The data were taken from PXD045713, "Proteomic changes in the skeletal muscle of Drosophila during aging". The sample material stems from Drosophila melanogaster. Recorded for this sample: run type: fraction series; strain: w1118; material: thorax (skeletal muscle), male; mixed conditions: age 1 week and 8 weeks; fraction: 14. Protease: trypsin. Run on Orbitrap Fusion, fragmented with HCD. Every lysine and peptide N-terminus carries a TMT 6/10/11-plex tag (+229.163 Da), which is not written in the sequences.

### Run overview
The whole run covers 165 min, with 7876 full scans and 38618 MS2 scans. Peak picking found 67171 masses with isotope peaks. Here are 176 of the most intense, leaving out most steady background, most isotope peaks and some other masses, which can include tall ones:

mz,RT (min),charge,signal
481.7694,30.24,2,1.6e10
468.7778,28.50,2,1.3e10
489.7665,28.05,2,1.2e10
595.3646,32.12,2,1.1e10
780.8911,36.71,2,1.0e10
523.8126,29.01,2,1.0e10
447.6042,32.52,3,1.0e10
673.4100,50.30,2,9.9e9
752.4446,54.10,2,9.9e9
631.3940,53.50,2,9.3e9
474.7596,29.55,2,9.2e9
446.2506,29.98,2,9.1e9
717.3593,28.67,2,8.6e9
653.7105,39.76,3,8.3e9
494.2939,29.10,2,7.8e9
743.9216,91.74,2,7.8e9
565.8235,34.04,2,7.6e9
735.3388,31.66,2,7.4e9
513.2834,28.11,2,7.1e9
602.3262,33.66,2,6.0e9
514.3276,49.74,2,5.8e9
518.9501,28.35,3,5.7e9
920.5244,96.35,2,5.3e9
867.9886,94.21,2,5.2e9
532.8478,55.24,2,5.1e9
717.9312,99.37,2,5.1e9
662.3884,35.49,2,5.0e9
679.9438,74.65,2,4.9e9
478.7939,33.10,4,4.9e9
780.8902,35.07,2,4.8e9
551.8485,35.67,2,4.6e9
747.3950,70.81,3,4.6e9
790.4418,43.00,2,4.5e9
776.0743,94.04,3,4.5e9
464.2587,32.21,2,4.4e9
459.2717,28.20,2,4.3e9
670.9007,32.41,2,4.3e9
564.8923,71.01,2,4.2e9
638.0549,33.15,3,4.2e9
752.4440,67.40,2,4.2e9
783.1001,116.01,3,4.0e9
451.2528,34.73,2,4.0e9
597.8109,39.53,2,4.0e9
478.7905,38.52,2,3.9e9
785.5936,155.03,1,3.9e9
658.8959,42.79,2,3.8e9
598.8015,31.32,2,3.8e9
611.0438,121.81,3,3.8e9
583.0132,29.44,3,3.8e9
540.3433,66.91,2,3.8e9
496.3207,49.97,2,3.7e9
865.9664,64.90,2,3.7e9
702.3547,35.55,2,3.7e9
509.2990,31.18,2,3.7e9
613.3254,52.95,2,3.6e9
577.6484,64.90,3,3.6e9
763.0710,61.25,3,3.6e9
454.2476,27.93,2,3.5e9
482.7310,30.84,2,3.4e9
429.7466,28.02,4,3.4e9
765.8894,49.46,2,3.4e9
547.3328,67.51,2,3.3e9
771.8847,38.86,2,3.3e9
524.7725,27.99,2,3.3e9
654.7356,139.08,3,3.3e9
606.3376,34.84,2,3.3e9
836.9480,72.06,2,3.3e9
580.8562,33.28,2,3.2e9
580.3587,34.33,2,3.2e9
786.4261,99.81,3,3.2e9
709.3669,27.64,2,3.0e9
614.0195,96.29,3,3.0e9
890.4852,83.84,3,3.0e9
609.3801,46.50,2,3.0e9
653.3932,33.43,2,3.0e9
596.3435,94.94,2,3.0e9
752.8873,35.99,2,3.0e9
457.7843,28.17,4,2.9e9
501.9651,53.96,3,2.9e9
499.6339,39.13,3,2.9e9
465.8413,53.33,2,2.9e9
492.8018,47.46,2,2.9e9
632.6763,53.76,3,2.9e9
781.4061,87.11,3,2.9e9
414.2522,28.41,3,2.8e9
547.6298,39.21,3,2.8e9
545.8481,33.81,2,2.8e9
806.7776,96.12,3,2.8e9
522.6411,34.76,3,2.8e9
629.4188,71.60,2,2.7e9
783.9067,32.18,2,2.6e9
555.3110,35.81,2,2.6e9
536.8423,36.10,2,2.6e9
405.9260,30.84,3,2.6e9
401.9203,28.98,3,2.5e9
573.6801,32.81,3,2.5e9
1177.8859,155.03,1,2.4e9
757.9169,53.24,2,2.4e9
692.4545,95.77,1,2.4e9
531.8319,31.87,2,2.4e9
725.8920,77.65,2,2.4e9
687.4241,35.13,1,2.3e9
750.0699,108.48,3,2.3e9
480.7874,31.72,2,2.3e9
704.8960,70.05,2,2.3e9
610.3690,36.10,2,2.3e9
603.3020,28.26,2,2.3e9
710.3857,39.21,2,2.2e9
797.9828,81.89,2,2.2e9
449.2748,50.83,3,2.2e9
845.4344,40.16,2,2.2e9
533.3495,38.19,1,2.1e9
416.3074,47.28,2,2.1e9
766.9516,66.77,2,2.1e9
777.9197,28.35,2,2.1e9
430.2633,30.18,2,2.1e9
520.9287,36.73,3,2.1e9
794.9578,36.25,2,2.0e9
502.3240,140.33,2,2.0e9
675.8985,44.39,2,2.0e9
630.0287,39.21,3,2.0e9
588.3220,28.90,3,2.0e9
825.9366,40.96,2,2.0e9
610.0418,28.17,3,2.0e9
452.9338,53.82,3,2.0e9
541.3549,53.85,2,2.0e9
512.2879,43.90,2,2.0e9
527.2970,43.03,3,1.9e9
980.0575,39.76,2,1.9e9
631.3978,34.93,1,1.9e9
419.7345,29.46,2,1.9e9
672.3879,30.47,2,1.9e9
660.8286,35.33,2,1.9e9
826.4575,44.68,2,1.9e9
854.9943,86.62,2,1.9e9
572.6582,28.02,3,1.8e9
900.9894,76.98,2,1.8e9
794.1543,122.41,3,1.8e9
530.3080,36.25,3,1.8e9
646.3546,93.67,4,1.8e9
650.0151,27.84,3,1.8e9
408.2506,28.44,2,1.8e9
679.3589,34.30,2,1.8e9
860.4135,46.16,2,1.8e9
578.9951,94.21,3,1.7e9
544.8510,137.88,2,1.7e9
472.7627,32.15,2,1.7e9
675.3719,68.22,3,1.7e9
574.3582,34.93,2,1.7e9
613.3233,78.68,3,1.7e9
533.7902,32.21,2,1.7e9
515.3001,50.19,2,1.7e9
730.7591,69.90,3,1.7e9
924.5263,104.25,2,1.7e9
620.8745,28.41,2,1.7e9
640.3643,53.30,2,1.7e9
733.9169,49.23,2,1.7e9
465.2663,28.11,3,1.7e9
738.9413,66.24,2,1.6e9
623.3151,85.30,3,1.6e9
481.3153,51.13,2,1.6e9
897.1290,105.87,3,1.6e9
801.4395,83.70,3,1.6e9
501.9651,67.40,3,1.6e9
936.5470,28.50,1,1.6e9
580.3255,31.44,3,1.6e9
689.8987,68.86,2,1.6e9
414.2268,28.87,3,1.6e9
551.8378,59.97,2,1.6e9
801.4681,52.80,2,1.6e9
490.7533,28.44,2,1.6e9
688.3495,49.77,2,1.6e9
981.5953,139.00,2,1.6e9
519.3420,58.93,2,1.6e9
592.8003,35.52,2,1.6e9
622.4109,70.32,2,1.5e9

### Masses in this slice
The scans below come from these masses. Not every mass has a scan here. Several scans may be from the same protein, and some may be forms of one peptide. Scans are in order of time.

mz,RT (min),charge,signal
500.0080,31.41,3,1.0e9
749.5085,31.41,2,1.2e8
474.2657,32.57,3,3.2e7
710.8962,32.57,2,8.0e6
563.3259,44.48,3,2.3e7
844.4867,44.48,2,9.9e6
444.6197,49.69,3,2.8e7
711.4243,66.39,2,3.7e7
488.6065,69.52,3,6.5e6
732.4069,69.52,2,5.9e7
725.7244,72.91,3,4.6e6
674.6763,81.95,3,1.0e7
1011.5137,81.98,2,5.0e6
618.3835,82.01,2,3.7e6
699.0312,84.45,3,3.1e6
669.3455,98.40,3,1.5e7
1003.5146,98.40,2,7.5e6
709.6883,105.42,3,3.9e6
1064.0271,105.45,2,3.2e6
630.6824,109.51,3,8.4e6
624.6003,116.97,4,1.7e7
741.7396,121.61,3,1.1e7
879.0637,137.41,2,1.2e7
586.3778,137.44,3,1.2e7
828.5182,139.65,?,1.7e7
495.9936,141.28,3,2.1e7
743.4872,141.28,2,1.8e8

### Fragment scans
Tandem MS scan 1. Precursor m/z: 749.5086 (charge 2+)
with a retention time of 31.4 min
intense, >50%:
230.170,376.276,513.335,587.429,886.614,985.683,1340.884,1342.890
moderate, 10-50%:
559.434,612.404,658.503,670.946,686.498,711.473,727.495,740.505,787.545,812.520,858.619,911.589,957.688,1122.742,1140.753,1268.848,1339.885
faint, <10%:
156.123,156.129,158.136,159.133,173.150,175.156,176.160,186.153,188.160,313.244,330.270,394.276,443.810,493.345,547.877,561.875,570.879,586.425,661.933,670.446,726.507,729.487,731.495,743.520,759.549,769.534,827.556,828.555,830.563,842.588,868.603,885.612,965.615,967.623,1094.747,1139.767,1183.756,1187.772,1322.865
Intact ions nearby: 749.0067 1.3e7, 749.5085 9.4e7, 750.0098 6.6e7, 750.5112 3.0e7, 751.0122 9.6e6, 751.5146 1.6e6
Proposed sequence: KVTVVHK (very strong)
Fragment assignments:
y1 376.276
y2 513.335
y3 612.404
y4 711.473
y5 812.520
y6 911.589
b1 587.429
b2 686.498
b3 787.545
b4 886.614
b4²⁺ 443.810
b5 985.683
b5²⁺ 493.345
b6 1122.742
b6²⁺ 561.875
b3-H2O 769.534
b4-H2O 868.603
a1 559.434
a2 658.503
a3 759.549
a4 858.619
a5 957.688
a6 1094.747
prec-H2O²⁺ 740.505
tag ion 230.170

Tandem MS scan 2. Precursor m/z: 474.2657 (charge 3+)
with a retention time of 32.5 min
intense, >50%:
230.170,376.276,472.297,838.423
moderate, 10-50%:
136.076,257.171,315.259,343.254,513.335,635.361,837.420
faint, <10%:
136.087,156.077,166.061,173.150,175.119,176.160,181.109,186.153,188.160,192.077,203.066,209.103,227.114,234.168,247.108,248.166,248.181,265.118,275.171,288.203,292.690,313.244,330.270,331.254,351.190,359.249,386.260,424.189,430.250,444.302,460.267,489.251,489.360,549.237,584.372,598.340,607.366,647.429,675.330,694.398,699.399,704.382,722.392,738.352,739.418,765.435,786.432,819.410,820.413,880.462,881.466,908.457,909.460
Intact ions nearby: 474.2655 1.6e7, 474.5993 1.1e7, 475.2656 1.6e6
Proposed sequence: LEYSDAHK (very strong)
Fragment assignments:
y1 376.276
y2 513.335
y2²⁺ 257.171
y3 584.372
y3²⁺ 292.690
y4 699.399
y5 786.432
b1 343.254
b2 472.297
b3 635.361
b4 722.392
b5 837.420
b6 908.457
y1-NH3 359.249
b4-H2O 704.382
b5-H2O 819.410
a1 315.259
a2 444.302
a3 607.366
a4 694.398
a6 880.462
internal-AH-CO 181.109
internal-SD 203.066
internal-AH 209.103
Imm-Y 136.076
tag ion 230.170
b5-H2O M+1 820.413
b5 M+1 838.423
a6 M+1 881.466

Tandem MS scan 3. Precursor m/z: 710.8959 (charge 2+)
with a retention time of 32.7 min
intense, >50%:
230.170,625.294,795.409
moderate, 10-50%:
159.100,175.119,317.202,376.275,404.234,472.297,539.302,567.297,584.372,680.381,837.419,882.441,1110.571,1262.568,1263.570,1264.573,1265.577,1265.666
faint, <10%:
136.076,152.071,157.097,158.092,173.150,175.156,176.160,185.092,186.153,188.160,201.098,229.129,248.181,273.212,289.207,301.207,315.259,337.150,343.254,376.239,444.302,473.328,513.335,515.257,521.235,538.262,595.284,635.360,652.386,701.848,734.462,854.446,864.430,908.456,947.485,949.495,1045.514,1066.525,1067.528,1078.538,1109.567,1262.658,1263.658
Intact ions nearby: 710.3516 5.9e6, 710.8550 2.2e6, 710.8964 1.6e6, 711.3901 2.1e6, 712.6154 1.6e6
The same neutral mass as scan 2, at another charge and at about the same time. Shared peaks include scan 2's b1, b2, b3, b5, b6, y1, y2 and y3.
Proposed sequence: LEYSDAHK (very strong)
Fragment assignments:
y1 376.275
y2 513.335
y3 584.372
y6 949.495
y7 1078.538
b1 343.254
b2 472.297
b3 635.360
b5 837.419
b6 908.456
b7 1045.514
a1 315.259
a2 444.302
Imm-Y 136.076
tag ion 230.170

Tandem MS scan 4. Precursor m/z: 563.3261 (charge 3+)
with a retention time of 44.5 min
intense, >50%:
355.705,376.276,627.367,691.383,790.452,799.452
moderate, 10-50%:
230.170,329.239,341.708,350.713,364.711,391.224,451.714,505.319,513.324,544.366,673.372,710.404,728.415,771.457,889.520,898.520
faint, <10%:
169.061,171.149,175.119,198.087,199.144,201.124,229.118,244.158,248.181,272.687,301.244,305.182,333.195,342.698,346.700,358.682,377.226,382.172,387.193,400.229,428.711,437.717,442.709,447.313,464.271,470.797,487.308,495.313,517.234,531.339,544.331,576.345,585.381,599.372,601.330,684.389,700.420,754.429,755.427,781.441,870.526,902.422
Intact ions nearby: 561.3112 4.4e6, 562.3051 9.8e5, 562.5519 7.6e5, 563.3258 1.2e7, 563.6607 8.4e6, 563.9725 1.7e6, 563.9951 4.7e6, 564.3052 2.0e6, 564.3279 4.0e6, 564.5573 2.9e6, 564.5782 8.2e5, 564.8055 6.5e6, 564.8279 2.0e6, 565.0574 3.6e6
Proposed sequence: VPSNTAVVEGEK (very strong)
Fragment assignments:
y1 376.276
y2 505.319
y4 691.383
y5 790.452
y6 889.520
b1 329.239
b3 513.324
b4 627.367
b5 728.415
b6 799.452
b7 898.520
y2-H2O 487.308
y2-H2O²⁺ 244.158
y3-H2O 544.331
y4-H2O 673.372
b3-H2O 495.313
b5-H2O 710.404
b6-H2O 781.441
a1 301.244
a4 599.372
a5 700.420
a6 771.457
a7 870.526
internal-VV-CO 171.149
internal-VV 199.144
internal-VE-CO 201.124
internal-VE 229.118
tag ion 230.170

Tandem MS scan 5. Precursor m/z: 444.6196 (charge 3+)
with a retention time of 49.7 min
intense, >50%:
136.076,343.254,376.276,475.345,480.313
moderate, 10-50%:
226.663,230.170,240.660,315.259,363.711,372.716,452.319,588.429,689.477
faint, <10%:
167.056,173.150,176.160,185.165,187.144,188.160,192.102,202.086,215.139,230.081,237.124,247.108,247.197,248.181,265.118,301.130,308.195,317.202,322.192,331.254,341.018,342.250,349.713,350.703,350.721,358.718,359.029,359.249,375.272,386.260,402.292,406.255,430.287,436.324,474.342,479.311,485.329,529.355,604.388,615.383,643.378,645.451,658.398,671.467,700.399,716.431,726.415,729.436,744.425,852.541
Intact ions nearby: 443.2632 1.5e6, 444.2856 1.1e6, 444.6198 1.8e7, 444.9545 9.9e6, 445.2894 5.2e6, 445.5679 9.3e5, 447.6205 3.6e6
Proposed sequence: SRRDIVK (weak)
Fragment assignments:
y1 376.276
y2 475.345
y3 588.429
y5²⁺ 430.287
b1 317.202
b4 744.425
b4²⁺ 372.716
y1-NH3 359.249
b4-H2O 726.415
b4-H2O²⁺ 363.711
tag ion 230.170

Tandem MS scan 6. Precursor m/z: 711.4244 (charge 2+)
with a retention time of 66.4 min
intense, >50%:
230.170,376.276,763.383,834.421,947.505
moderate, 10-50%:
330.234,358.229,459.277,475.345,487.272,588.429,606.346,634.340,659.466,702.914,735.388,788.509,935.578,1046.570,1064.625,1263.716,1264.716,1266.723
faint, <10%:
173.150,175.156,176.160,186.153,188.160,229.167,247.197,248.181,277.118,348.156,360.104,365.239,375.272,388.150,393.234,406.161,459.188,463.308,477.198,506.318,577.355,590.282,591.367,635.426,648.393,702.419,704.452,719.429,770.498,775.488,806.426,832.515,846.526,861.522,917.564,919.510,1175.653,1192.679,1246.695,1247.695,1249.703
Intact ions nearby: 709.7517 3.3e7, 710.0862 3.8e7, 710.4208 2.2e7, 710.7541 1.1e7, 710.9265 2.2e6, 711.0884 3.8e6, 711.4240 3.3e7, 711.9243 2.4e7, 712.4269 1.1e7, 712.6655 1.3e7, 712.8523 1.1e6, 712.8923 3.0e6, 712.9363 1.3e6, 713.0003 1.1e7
Proposed sequence: QEFEAIVK (very strong)
Fragment assignments:
y1 376.276
y2 475.345
y3 588.429
y4 659.466
y4²⁺ 330.234
y5 788.509
y6 935.578
y7 1064.625
b1 358.229
b2 487.272
b3 634.340
b4 763.383
b5 834.421
b6 947.505
b7 1046.570
y5-H2O 770.498
y6-H2O 917.564
a2 459.277
a3 606.346
a4 735.388
a5 806.426
a6 919.510
prec-H2O²⁺ 702.419
prec-NH3²⁺ 702.914
internal-EF 277.118
internal-FEA 348.156
internal-EFE-H2O 388.150
internal-EFE 406.161
internal-EFEA 477.198
tag ion 230.170

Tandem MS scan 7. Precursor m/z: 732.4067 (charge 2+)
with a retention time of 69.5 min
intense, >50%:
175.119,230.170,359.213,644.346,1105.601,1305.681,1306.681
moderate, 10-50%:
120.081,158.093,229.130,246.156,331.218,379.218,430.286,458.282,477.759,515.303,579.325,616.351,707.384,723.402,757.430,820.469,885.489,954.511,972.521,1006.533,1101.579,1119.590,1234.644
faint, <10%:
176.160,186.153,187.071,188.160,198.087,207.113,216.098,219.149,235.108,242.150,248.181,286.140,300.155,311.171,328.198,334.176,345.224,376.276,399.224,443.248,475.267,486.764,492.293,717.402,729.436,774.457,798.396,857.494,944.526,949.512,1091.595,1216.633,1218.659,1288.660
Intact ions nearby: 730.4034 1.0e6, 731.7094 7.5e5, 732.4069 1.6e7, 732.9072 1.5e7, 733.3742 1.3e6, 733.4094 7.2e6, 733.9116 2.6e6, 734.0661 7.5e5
Proposed sequence: EVGELQSFVAR (very strong)
Fragment assignments:
y1 175.119
y2 246.156
y3 345.224
y4 492.293
y5 579.325
y6 707.384
y7 820.469
y8 949.512
y9 1006.533
y10 1105.601
b1 359.213
b2 458.282
b3 515.303
b4 644.346
b5 757.430
b6 885.489
b7 972.521
b8 1119.590
b9 1218.659
y1-NH3 158.093
y2-NH3 229.130
y3-NH3 328.198
b7-H2O 954.511
b8-H2O 1101.579
a1 331.218
a2 430.286
a4 616.351
a5 729.436
a6 857.494
a7 944.526
a8 1091.595
prec-H2O²⁺ 723.402
internal-GE 187.071
internal-QS-H2O 198.087
internal-SF-CO 207.113
internal-QS 216.098
internal-SF 235.108
internal-LQ 242.150
internal-VGE 286.140
internal-GEL 300.155
internal-SFV 334.176
internal-VGEL 399.224
Imm-F 120.081
tag ion 230.170

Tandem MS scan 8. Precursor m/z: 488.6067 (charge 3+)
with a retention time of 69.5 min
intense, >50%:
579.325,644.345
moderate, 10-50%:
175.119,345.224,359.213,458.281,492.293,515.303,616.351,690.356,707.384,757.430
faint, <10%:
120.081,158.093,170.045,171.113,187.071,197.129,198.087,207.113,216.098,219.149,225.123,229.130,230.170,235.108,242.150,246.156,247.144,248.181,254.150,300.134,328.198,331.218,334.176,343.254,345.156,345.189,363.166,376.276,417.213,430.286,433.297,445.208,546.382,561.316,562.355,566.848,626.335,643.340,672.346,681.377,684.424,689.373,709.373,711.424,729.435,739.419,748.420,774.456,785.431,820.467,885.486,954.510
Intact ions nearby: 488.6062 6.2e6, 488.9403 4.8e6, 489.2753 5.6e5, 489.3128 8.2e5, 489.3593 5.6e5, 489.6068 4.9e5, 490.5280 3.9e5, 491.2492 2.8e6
The same neutral mass as scan 7, in a different charge state and at about the same time. Recurring here: scan 7's b6, y1, y2, y3, y4, y5, y6 and y7.
Proposed sequence: EVGELQSFVAR (very strong)
Fragment assignments:
y1 175.119
y2 246.156
y3 345.224
y4 492.293
y5 579.325
y6 707.384
y7 820.467
b1 359.213
b2 458.281
b3 515.303
b4 644.345
b5 757.430
b6 885.486
y1-NH3 158.093
y2-NH3 229.130
y3-NH3 328.198
y5-H2O 561.316
y6-H2O 689.373
y6-NH3 690.356
y6-H2O²⁺ 345.189
b4-H2O 626.335
b5-H2O 739.419
b7-H2O 954.510
a1 331.218
a2 430.286
a4 616.351
a5 729.435
internal-VA 171.113
internal-GE 187.071
internal-QS-H2O 198.087
internal-SF-CO 207.113
internal-QS 216.098
internal-FV-CO 219.149
internal-SF 235.108
internal-LQ 242.150
internal-FV 247.144
internal-SFV 334.176
internal-QSF-H2O 345.156
internal-QSF 363.166
Imm-F 120.081
tag ion 230.170

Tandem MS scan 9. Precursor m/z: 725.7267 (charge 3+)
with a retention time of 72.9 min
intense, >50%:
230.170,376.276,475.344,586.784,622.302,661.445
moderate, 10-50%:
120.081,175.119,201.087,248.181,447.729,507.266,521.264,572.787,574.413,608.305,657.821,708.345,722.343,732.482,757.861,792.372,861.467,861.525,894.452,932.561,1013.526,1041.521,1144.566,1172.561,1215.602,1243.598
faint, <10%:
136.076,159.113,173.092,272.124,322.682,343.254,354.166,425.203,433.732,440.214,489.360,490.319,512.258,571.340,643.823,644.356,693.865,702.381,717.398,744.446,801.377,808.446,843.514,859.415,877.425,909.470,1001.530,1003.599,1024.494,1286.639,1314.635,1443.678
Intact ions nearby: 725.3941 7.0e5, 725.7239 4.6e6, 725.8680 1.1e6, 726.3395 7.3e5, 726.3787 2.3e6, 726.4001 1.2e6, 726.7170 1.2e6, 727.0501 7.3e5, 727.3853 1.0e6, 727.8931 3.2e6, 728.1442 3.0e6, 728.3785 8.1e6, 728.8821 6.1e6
Proposed sequence: REEYSFMAAEASVVK (strong)
Fragment assignments:
y1 376.276
y2 475.344
y3 574.413
y4 661.445
y5 732.482
y6 861.525
y7 932.561
y8 1003.599
b3 644.356
b3²⁺ 322.682
b5 894.452
b5²⁺ 447.729
b6 1041.521
b6²⁺ 521.264
b7 1172.561
b7²⁺ 586.784
b8 1243.598
b8²⁺ 622.302
b9 1314.635
b9²⁺ 657.821
b10 1443.678
b10²⁺ 722.343
b11²⁺ 757.861
b12²⁺ 801.377
y6-H2O 843.514
b5-NH3 877.425
b6-NH3 1024.494
b6-H2O²⁺ 512.258
b12-H2O²⁺ 792.372
a6 1013.526
a7 1144.566
a8 1215.602
a9 1286.639
internal-AE-CO 173.092
internal-AE 201.087
internal-AAE 272.124
Imm-F 120.081
Imm-Y 136.076
tag ion 230.170

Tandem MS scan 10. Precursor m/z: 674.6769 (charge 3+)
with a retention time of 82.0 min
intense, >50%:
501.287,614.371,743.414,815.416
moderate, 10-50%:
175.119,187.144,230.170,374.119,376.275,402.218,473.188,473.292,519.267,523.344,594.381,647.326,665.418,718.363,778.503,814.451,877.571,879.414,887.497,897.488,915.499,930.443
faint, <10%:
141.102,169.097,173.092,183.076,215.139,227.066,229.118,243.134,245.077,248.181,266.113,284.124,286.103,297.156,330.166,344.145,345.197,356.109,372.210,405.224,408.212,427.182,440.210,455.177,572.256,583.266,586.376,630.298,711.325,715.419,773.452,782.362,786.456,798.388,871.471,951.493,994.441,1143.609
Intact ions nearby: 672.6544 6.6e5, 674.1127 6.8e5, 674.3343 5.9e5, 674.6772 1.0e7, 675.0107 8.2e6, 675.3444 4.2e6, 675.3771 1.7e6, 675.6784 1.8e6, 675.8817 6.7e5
Proposed sequence: DGVIEATLDPAQNFM(ox)R (very strong)
Fragment assignments:
y1 175.119
y4 583.266
y5 711.325
y6 782.362
y7 879.414
y7²⁺ 440.210
y8 994.441
b1 345.197
b2 402.218
b3 501.287
b4 614.371
b5 743.414
b6 814.451
b7 915.499
b9 1143.609
y3-CH4SO 405.224
y4-CH4SO 519.267
y5-CH4SO 647.326
y6-CH4SO 718.363
y7-CH4SO 815.416
y7-CH4SO²⁺ 408.212
y8-CH4SO 930.443
b7-H2O 897.488
a3 473.292
a4 586.376
a5 715.419
a6 786.456
internal-PA-CO 141.102
internal-PA 169.097
internal-AT 173.092
internal-TL-CO 187.144
internal-TL 215.139
internal-LD 229.118
internal-IE 243.134
internal-DPA 284.124
internal-PAQ 297.156
internal-TLD 330.166
tag ion 230.170

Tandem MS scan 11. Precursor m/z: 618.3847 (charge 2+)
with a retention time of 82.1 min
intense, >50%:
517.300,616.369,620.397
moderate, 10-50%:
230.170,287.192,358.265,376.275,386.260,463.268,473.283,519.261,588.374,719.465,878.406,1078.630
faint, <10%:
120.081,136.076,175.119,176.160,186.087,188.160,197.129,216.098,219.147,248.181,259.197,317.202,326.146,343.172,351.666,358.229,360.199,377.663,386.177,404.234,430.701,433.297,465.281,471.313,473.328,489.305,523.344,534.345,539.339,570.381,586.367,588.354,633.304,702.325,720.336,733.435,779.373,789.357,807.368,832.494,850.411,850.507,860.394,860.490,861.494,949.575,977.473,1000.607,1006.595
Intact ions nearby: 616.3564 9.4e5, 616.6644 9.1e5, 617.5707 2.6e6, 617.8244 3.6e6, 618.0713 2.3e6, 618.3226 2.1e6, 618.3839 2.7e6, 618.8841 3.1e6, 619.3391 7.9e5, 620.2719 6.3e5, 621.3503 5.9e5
Proposed sequence: GVMVPFK (very strong)
Fragment assignments:
y1 376.275
y2 523.344
y3 620.397
y4 719.465
y5 850.507
y6 949.575
b1 287.192
b2 386.260
b3 517.300
b4 616.369
b6 860.490
a1 259.197
a2 358.265
a3 489.305
a4 588.374
a6 832.494
internal-VP 197.129
Imm-F 120.081
tag ion 230.170

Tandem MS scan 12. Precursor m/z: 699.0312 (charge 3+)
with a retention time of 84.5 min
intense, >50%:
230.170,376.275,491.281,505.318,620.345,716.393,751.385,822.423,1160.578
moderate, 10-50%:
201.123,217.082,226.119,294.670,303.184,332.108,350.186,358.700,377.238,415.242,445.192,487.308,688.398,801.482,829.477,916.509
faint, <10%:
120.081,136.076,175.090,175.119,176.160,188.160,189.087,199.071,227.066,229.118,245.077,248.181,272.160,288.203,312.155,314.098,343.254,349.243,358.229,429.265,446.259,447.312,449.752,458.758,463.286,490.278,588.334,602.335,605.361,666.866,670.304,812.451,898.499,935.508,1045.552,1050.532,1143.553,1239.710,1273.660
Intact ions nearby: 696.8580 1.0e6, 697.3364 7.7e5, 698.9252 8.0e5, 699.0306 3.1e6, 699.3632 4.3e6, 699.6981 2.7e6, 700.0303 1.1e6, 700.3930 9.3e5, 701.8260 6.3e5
Proposed sequence: FNPQLSEDIAMDEK (very strong)
Fragment assignments:
y1 376.275
y2 505.318
y3 620.345
y4 751.385
y5 822.423
y6 935.508
y7 1050.532
b1 377.238
b2 491.281
b3 588.334
b4 716.393
b5 829.477
b6 916.509
b7 1045.552
b8 1160.578
b9 1273.660
y2-H2O 487.308
y3-H2O 602.335
b5-NH3 812.451
b6-H2O 898.499
b8-NH3 1143.553
a1 349.243
a2 463.286
a4 688.398
a5 801.482
internal-SE-CO 189.087
internal-SE-H2O 199.071
internal-LS 201.123
internal-SE 217.082
internal-PQ 226.119
internal-ED-H2O 227.066
internal-DI 229.118
internal-ED 245.077
internal-SED-H2O 314.098
internal-SED 332.108
internal-LSED 445.192
internal-PQLSED 670.304
Imm-F 120.081
tag ion 230.170

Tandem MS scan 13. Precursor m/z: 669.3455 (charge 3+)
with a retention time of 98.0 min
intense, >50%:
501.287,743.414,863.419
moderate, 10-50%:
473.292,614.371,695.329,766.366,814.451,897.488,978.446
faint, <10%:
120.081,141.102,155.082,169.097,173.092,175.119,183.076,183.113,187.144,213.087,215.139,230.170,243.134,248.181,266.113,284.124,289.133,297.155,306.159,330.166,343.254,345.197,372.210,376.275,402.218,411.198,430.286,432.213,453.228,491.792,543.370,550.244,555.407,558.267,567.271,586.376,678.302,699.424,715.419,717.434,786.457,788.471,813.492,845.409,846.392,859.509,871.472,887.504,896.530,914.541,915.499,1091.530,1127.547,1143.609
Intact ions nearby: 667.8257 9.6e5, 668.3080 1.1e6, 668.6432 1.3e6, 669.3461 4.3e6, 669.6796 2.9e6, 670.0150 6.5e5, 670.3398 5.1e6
Against scan 10, the neutral mass is about 15.99 Da lighter. Recurring here: that scan's b2, b3, b4, b5, b6, b7, b9 and y1. Moved by the same mass, divided by the ion's charge: that scan's y4 to 567.271, y5 to 695.329, y6 to 766.366, y7 to 863.419, y7²⁺ to 432.213.
Proposed sequence: DGVIEATLDPAQNFMR (very strong)
Fragment assignments:
y1 175.119
y2 306.159
y3 453.228
y4 567.271
y5 695.329
y6 766.366
y7 863.419
y7²⁺ 432.213
y8 978.446
y9 1091.530
b1 345.197
b2 402.218
b3 501.287
b4 614.371
b5 743.414
b6 814.451
b7 915.499
b9 1143.609
y2-NH3 289.133
y4-NH3 550.244
y5-NH3 678.302
y7-NH3 846.392
b7-H2O 897.488
a3 473.292
a4 586.376
a5 715.419
a6 786.457
a7 887.504
internal-PA-CO 141.102
internal-AT-H2O 155.082
internal-PA 169.097
internal-AT 173.092
internal-TL-CO 187.144
internal-DP 213.087
internal-TL 215.139
internal-IE 243.134
internal-DPA 284.124
internal-PAQ 297.155
internal-TLD 330.166
internal-PAQN 411.198
internal-PAQNF 558.267
Imm-F 120.081
tag ion 230.170

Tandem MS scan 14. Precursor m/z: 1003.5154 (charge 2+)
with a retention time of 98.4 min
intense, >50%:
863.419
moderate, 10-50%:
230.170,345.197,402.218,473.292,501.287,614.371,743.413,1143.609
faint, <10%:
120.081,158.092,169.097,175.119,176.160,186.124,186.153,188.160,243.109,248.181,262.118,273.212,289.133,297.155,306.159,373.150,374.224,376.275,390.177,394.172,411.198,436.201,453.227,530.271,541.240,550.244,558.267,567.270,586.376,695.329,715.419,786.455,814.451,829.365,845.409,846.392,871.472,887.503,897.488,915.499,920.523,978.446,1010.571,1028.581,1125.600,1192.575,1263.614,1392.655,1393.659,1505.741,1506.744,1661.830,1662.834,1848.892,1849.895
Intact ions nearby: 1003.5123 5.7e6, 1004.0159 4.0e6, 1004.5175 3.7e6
The same neutral mass as scan 13, in a different charge state and at about the same time. Shared peaks include scan 13's b9, y1, y2, y3, y4, y5, y7 and y8.
Proposed sequence: DGVIEATLDPAQNFMR (very strong)
Fragment assignments:
y1 175.119
y2 306.159
y3 453.227
y4 567.270
y5 695.329
y7 863.419
y8 978.446
y10 1192.575
y11 1263.614
y12 1392.655
y13 1505.741
y15 1661.830
b1 345.197
b2 402.218
b3 501.287
b4 614.371
b5 743.413
b6 814.451
b7 915.499
b8 1028.581
b9 1143.609
y1-NH3 158.092
y2-NH3 289.133
y3-NH3 436.201
y4-NH3 550.244
y7-NH3 846.392
b7-H2O 897.488
b8-H2O 1010.571
b9-H2O 1125.600
a2 374.224
a3 473.292
a4 586.376
a5 715.419
a6 786.455
a7 887.503
internal-PA 169.097
internal-QN 243.109
internal-NF 262.118
internal-PAQ 297.155
internal-QNF 390.177
internal-PAQN 411.198
internal-PAQNF 558.267
Imm-F 120.081
tag ion 230.170
y12 M+1 1393.659
y13 M+1 1506.744

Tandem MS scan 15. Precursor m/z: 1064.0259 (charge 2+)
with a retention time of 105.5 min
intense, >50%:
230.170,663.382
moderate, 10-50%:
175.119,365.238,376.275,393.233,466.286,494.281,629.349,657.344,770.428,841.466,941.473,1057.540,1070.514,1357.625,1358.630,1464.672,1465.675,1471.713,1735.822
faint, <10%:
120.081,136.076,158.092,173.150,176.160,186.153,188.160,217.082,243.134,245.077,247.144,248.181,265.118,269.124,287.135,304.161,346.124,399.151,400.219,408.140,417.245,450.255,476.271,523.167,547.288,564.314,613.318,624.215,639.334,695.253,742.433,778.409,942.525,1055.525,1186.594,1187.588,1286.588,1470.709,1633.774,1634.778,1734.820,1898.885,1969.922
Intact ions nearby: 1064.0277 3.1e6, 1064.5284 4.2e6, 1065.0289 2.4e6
Proposed sequence: YTYLATDEYDVFLER (very strong)
Fragment assignments:
y1 175.119
y2 304.161
y3 417.245
y4 564.314
y5 663.382
y6 778.409
y7 941.473
y8 1070.514
y10 1286.588
y11 1357.625
y12 1470.709
y13 1633.774
y14 1734.820
b1 393.233
b2 494.281
b3 657.344
b4 770.428
b5 841.466
b7 1057.540
b10 1464.672
y1-NH3 158.092
y2-NH3 287.135
y3-NH3 400.219
y4-NH3 547.288
b2-H2O 476.271
b3-H2O 639.334
a1 365.238
a2 466.286
a3 629.349
a4 742.433
internal-TD 217.082
internal-LE 243.134
internal-DE 245.077
internal-VF 247.144
internal-TY 265.118
internal-TDE 346.124
internal-DEY 408.140
internal-DEYD 523.167
Imm-F 120.081
Imm-Y 136.076
tag ion 230.170
y11 M+1 1358.630
b10 M+1 1465.675
y13 M+1 1634.778

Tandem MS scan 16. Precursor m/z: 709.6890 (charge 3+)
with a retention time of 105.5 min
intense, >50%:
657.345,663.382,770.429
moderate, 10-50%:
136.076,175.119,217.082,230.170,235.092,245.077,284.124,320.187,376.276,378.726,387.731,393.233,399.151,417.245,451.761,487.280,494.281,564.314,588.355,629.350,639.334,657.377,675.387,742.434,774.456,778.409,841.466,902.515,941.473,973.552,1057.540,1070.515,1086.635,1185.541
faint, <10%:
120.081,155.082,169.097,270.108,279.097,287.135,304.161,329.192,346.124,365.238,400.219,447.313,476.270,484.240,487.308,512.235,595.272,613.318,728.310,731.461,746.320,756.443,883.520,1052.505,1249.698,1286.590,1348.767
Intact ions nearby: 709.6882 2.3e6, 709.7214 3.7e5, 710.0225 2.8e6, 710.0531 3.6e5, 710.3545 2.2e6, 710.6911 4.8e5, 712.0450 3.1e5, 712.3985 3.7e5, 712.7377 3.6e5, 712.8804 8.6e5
The same neutral mass as scan 15, in a different charge state and at about the same time. Shared peaks include scan 15's y2, y3, y4, y5, y6, y7, y8 and y10.
Proposed sequence: YTYLATDEYDVFLER (very strong)
Fragment assignments:
y1 175.119
y2 304.161
y3 417.245
y4 564.314
y5 663.382
y6 778.409
y7 941.473
y8 1070.515
y9 1185.541
y10 1286.590
b1 393.233
b2 494.281
b3 657.345
b4 770.429
b5 841.466
b7 1057.540
y2-NH3 287.135
y3-NH3 400.219
y8-H2O 1052.505
b2-H2O 476.270
b3-H2O 639.334
a1 365.238
a3 629.350
a4 742.434
internal-TD 217.082
internal-DE 245.077
internal-YD 279.097
internal-TDE 346.124
Imm-F 120.081
Imm-Y 136.076
tag ion 230.170

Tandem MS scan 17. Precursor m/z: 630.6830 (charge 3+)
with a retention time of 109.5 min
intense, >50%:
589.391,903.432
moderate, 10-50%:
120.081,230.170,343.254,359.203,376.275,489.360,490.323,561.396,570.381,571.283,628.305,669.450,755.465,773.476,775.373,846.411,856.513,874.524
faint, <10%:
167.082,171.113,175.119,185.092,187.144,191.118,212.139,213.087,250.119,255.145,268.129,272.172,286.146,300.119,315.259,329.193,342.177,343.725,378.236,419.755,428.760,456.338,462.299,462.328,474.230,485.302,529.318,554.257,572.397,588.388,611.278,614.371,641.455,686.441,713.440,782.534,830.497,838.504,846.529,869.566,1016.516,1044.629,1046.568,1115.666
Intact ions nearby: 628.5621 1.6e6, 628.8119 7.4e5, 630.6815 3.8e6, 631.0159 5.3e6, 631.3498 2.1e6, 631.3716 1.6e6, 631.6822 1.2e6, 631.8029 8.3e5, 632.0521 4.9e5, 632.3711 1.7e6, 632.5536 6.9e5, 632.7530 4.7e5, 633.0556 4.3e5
Proposed sequence: IFVPSTIGAFGPDSPR (very strong)
Fragment assignments:
y1 175.119
y2 272.172
y3 359.203
y4 474.230
y5 571.283
y5²⁺ 286.146
y6 628.305
y7 775.373
y8 846.411
y9 903.432
y10 1016.516
b1 343.254
b2 490.323
b3 589.391
b4 686.441
b5 773.476
b6 874.524
b8 1044.629
b9 1115.666
y2-NH3 255.145
y3-NH3 342.177
y5-NH3 554.257
y6-NH3 611.278
b5-H2O 755.465
b6-H2O 856.513
a1 315.259
a2 462.328
a3 561.396
a6 846.529
internal-PS-H2O 167.082
internal-IG 171.113
internal-PS 185.092
internal-PD 213.087
internal-PDS 300.119
Imm-F 120.081
tag ion 230.170
Apparently also in the isolation window: LLNVISSGENM(ox)LK/3 at m/z 631.37, with y1 376.275, b2 456.338, y2 489.360, b3 570.381, b4 669.450, b5 782.534, b6 869.566

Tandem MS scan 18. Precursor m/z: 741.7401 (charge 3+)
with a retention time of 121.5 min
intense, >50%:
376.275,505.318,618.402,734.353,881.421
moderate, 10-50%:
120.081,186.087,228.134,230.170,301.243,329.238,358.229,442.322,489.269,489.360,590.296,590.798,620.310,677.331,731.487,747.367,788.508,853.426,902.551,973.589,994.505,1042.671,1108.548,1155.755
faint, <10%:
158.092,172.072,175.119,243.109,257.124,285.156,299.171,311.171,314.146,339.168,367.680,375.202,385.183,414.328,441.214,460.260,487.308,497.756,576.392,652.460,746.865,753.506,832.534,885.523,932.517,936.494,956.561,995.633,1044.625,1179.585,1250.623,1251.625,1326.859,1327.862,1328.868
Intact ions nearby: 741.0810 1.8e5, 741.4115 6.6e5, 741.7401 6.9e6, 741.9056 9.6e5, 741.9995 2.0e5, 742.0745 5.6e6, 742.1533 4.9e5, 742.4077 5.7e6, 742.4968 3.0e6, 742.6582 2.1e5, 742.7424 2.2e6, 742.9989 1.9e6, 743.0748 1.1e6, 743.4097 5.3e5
Proposed sequence: QMMGGFLNAAANGILEK (very strong)
Fragment assignments:
y1 376.275
y2 505.318
y3 618.402
y4 731.487
y5 788.508
y6 902.551
y7 973.589
y8 1044.625
b1 358.229
b2 489.269
b3 620.310
b4 677.331
b5 734.353
b6 881.421
b7 994.505
b8 1108.548
b9 1179.585
b10 1250.623
y2-H2O 487.308
y6-NH3 885.523
y7-NH3 956.561
a6 853.426
internal-NA-CO 158.092
internal-NG 172.072
internal-NA 186.087
internal-LN 228.134
internal-ANG 243.109
internal-NAA 257.124
internal-NGI 285.156
internal-LNA 299.171
internal-AANG 314.146
internal-FLN 375.202
Imm-F 120.081
tag ion 230.170
b10 M+1 1251.625

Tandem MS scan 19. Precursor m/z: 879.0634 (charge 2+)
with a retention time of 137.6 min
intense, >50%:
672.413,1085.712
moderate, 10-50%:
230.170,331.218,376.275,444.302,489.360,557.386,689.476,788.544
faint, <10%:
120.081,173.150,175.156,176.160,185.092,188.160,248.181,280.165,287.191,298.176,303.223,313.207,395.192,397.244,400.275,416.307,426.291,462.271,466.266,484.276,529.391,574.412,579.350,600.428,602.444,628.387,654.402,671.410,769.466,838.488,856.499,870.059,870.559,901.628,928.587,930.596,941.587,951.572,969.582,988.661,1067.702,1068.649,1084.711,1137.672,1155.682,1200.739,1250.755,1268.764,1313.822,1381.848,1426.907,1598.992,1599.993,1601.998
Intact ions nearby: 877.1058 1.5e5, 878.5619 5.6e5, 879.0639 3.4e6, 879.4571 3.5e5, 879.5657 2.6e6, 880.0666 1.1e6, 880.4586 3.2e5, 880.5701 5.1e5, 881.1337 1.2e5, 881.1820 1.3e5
Proposed sequence: TLLDPSIVSILK (very strong)
Fragment assignments:
y1 376.275
y2 489.360
y3 602.444
y4 689.476
y5 788.544
y6 901.628
y7 988.661
y8 1085.712
y9 1200.739
y10 1313.822
y11 1426.907
b1 331.218
b2 444.302
b3 557.386
b4 672.413
b5 769.466
b6 856.499
b7 969.582
b8 1068.649
b9 1155.682
b10 1268.764
b11 1381.848
y8-H2O 1067.702
b2-H2O 426.291
b4-H2O 654.402
b6-H2O 838.488
b7-H2O 951.572
b9-H2O 1137.672
b10-H2O 1250.755
a1 303.223
a2 416.307
a3 529.391
a7 941.587
prec-H2O²⁺ 870.059
internal-PS 185.092
internal-PSI-H2O 280.165
internal-PSI 298.176
internal-PSIV 397.244
internal-PSIVS 484.276
tag ion 230.170
prec-H2O²⁺ M+1 870.559

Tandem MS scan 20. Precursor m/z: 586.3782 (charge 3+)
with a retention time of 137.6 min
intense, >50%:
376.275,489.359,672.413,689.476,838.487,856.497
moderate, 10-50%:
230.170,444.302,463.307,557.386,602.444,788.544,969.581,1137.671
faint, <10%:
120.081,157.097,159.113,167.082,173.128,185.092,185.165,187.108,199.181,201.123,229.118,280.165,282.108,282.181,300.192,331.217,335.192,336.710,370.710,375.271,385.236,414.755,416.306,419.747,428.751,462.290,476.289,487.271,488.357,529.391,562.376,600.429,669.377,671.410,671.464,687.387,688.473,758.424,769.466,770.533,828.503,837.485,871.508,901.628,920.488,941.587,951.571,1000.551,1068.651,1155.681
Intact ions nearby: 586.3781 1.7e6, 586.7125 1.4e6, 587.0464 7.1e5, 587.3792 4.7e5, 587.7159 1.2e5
The same neutral mass as scan 19, at another charge and at about the same time. The peaks in common include that scan's b8, b9, y1, y2, y3, y4, y5 and y6.
Proposed sequence: TLLDPSIVSILK (very strong)
Fragment assignments:
y1 376.275
y2 489.359
y3 602.444
y4 689.476
y5 788.544
y6 901.628
b1 331.217
b2 444.302
b3 557.386
b4 672.413
b5 769.466
b6 856.497
b7 969.581
b8 1068.651
b9 1155.681
y4-H2O 671.464
y5-H2O 770.533
b6-H2O 838.487
b7-H2O 951.571
b9-H2O 1137.671
a2 416.306
a3 529.391
a6 828.503
a7 941.587
internal-PS-CO 157.097
internal-VS-CO 159.113
internal-PS-H2O 167.082
internal-SI-CO 173.128
internal-PS 185.092
internal-VS 187.108
internal-SI 201.123
internal-LD 229.118
internal-SIV-H2O 282.181
internal-SIV 300.192
tag ion 230.170

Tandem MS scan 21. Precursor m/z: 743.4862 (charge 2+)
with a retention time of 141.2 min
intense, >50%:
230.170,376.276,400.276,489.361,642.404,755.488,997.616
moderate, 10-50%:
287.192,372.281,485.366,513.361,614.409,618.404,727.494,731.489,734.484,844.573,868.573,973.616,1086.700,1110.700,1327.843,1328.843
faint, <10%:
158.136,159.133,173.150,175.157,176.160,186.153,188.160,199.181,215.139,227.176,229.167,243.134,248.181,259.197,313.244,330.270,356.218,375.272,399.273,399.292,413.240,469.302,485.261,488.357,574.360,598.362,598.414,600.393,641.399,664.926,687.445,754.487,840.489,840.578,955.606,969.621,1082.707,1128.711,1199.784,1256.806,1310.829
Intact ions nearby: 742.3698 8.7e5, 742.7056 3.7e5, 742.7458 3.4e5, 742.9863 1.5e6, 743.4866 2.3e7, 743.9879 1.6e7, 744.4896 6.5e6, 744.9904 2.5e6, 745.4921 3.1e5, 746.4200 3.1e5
Proposed sequence: GLLELLELK (very strong)
Fragment assignments:
y1 376.276
y2 489.361
y3 618.404
y4 731.489
y5 844.573
y6 973.616
y7 1086.700
y8 1199.784
y8²⁺ 600.393
b1 287.192
b2 400.276
b3 513.361
b4 642.404
b5 755.488
b6 868.573
b7 997.616
b8 1110.700
y6-H2O 955.606
a1 259.197
a2 372.281
a3 485.366
a4 614.409
a5 727.494
a6 840.578
a7 969.621
a8 1082.707
prec-H2O²⁺ 734.484
internal-LL-CO 199.181
internal-LE-CO 215.139
internal-LL 227.176
internal-LE 243.134
internal-LLE 356.218
internal-LLEL 469.302
internal-ELLE 485.261
tag ion 230.170

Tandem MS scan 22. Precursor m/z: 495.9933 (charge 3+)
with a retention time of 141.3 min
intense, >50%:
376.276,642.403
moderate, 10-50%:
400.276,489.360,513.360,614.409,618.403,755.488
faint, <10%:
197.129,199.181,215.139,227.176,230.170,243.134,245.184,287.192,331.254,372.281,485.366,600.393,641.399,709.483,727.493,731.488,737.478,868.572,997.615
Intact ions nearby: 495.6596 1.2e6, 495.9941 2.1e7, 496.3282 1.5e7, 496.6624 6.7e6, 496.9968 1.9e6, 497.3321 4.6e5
Same neutral mass as scan 21, at another charge and at about the same time. Shared peaks include that scan's b5, b6, b7, y1, y2, y3, y4 and y8²⁺.
Proposed sequence: GLLELLELK (very strong)
Fragment assignments:
y1 376.276
y2 489.360
y2²⁺ 245.184
y3 618.403
y4 731.488
y8²⁺ 600.393
b1 287.192
b2 400.276
b3 513.360
b4 642.403
b5 755.488
b6 868.572
b7 997.615
b5-H2O 737.478
a2 372.281
a3 485.366
a4 614.409
a5 727.493
internal-LL-CO 199.181
internal-LE-CO 215.139
internal-LL 227.176
internal-LE 243.134
tag ion 230.170

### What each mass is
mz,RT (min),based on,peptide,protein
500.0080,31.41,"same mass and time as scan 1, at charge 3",KVTVVHK,Idh3a
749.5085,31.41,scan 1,KVTVVHK,Idh3a
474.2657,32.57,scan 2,LEYSDAHK,Rpn3
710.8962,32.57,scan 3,LEYSDAHK,Rpn3
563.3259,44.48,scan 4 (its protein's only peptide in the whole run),VPSNTAVVEGEK,Bsg (rests on one peptide)
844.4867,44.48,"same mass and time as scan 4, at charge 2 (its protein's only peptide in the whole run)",VPSNTAVVEGEK,Bsg (rests on one peptide)
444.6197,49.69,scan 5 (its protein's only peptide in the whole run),SRRDIVK (only a guess),"Nepl11, if the peptide is right (rests on one peptide)"
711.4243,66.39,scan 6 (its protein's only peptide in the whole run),QEFEAIVK,Tango2 (rests on one peptide)
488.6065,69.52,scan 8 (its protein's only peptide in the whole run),EVGELQSFVAR,RPA1 (rests on one peptide)
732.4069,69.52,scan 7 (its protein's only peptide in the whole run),EVGELQSFVAR,RPA1 (rests on one peptide)
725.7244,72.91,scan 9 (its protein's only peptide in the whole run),REEYSFMAAEASVVK,"Uncharacterized protein, isoform A (A1ZAQ4) (rests on one peptide)"
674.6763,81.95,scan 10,DGVIEATLDPAQNFM(ox)R,Rpn3
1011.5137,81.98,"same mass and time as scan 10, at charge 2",DGVIEATLDPAQNFM(ox)R,Rpn3
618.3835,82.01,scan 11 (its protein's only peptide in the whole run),GVMVPFK,Spn75F (rests on one peptide)
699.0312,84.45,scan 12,FNPQLSEDIAMDEK,phospholipase A2 (Q29R25)
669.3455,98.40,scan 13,DGVIEATLDPAQNFMR,Rpn3
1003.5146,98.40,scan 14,DGVIEATLDPAQNFMR,Rpn3
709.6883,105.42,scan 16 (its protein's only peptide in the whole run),YTYLATDEYDVFLER,MICU3 (rests on one peptide)
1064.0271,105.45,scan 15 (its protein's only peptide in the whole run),YTYLATDEYDVFLER,MICU3 (rests on one peptide)
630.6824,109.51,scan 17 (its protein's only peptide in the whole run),IFVPSTIGAFGPDSPR,Tdh (rests on one peptide)
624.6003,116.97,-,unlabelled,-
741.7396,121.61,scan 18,QMMGGFLNAAANGILEK,phospholipase A2 (Q29R25)
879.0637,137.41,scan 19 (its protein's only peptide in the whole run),TLLDPSIVSILK,CG10417 (rests on one peptide)
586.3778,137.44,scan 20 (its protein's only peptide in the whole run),TLLDPSIVSILK,CG10417 (rests on one peptide)
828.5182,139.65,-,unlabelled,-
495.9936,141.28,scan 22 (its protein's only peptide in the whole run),GLLELLELK,Ribosome maturation protein SBDS (B5RJ18) (rests on one peptide)
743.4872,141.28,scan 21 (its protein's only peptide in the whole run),GLLELLELK,Ribosome maturation protein SBDS (B5RJ18) (rests on one peptide)

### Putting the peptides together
- Scans 2, 3, 10, 13 and 14: 2 peptides of Probable 26S proteasome non-ATPase regulatory subunit 3 (Rpn3, P25161). These scans cover residues 261-268 and 405-420 of its 494 residues.
- Scans 12 and 18: 2 peptides of phospholipase A2 (CG6718, Q29R25). These scans cover residues 464-480 and 843-856 of its 887 residues.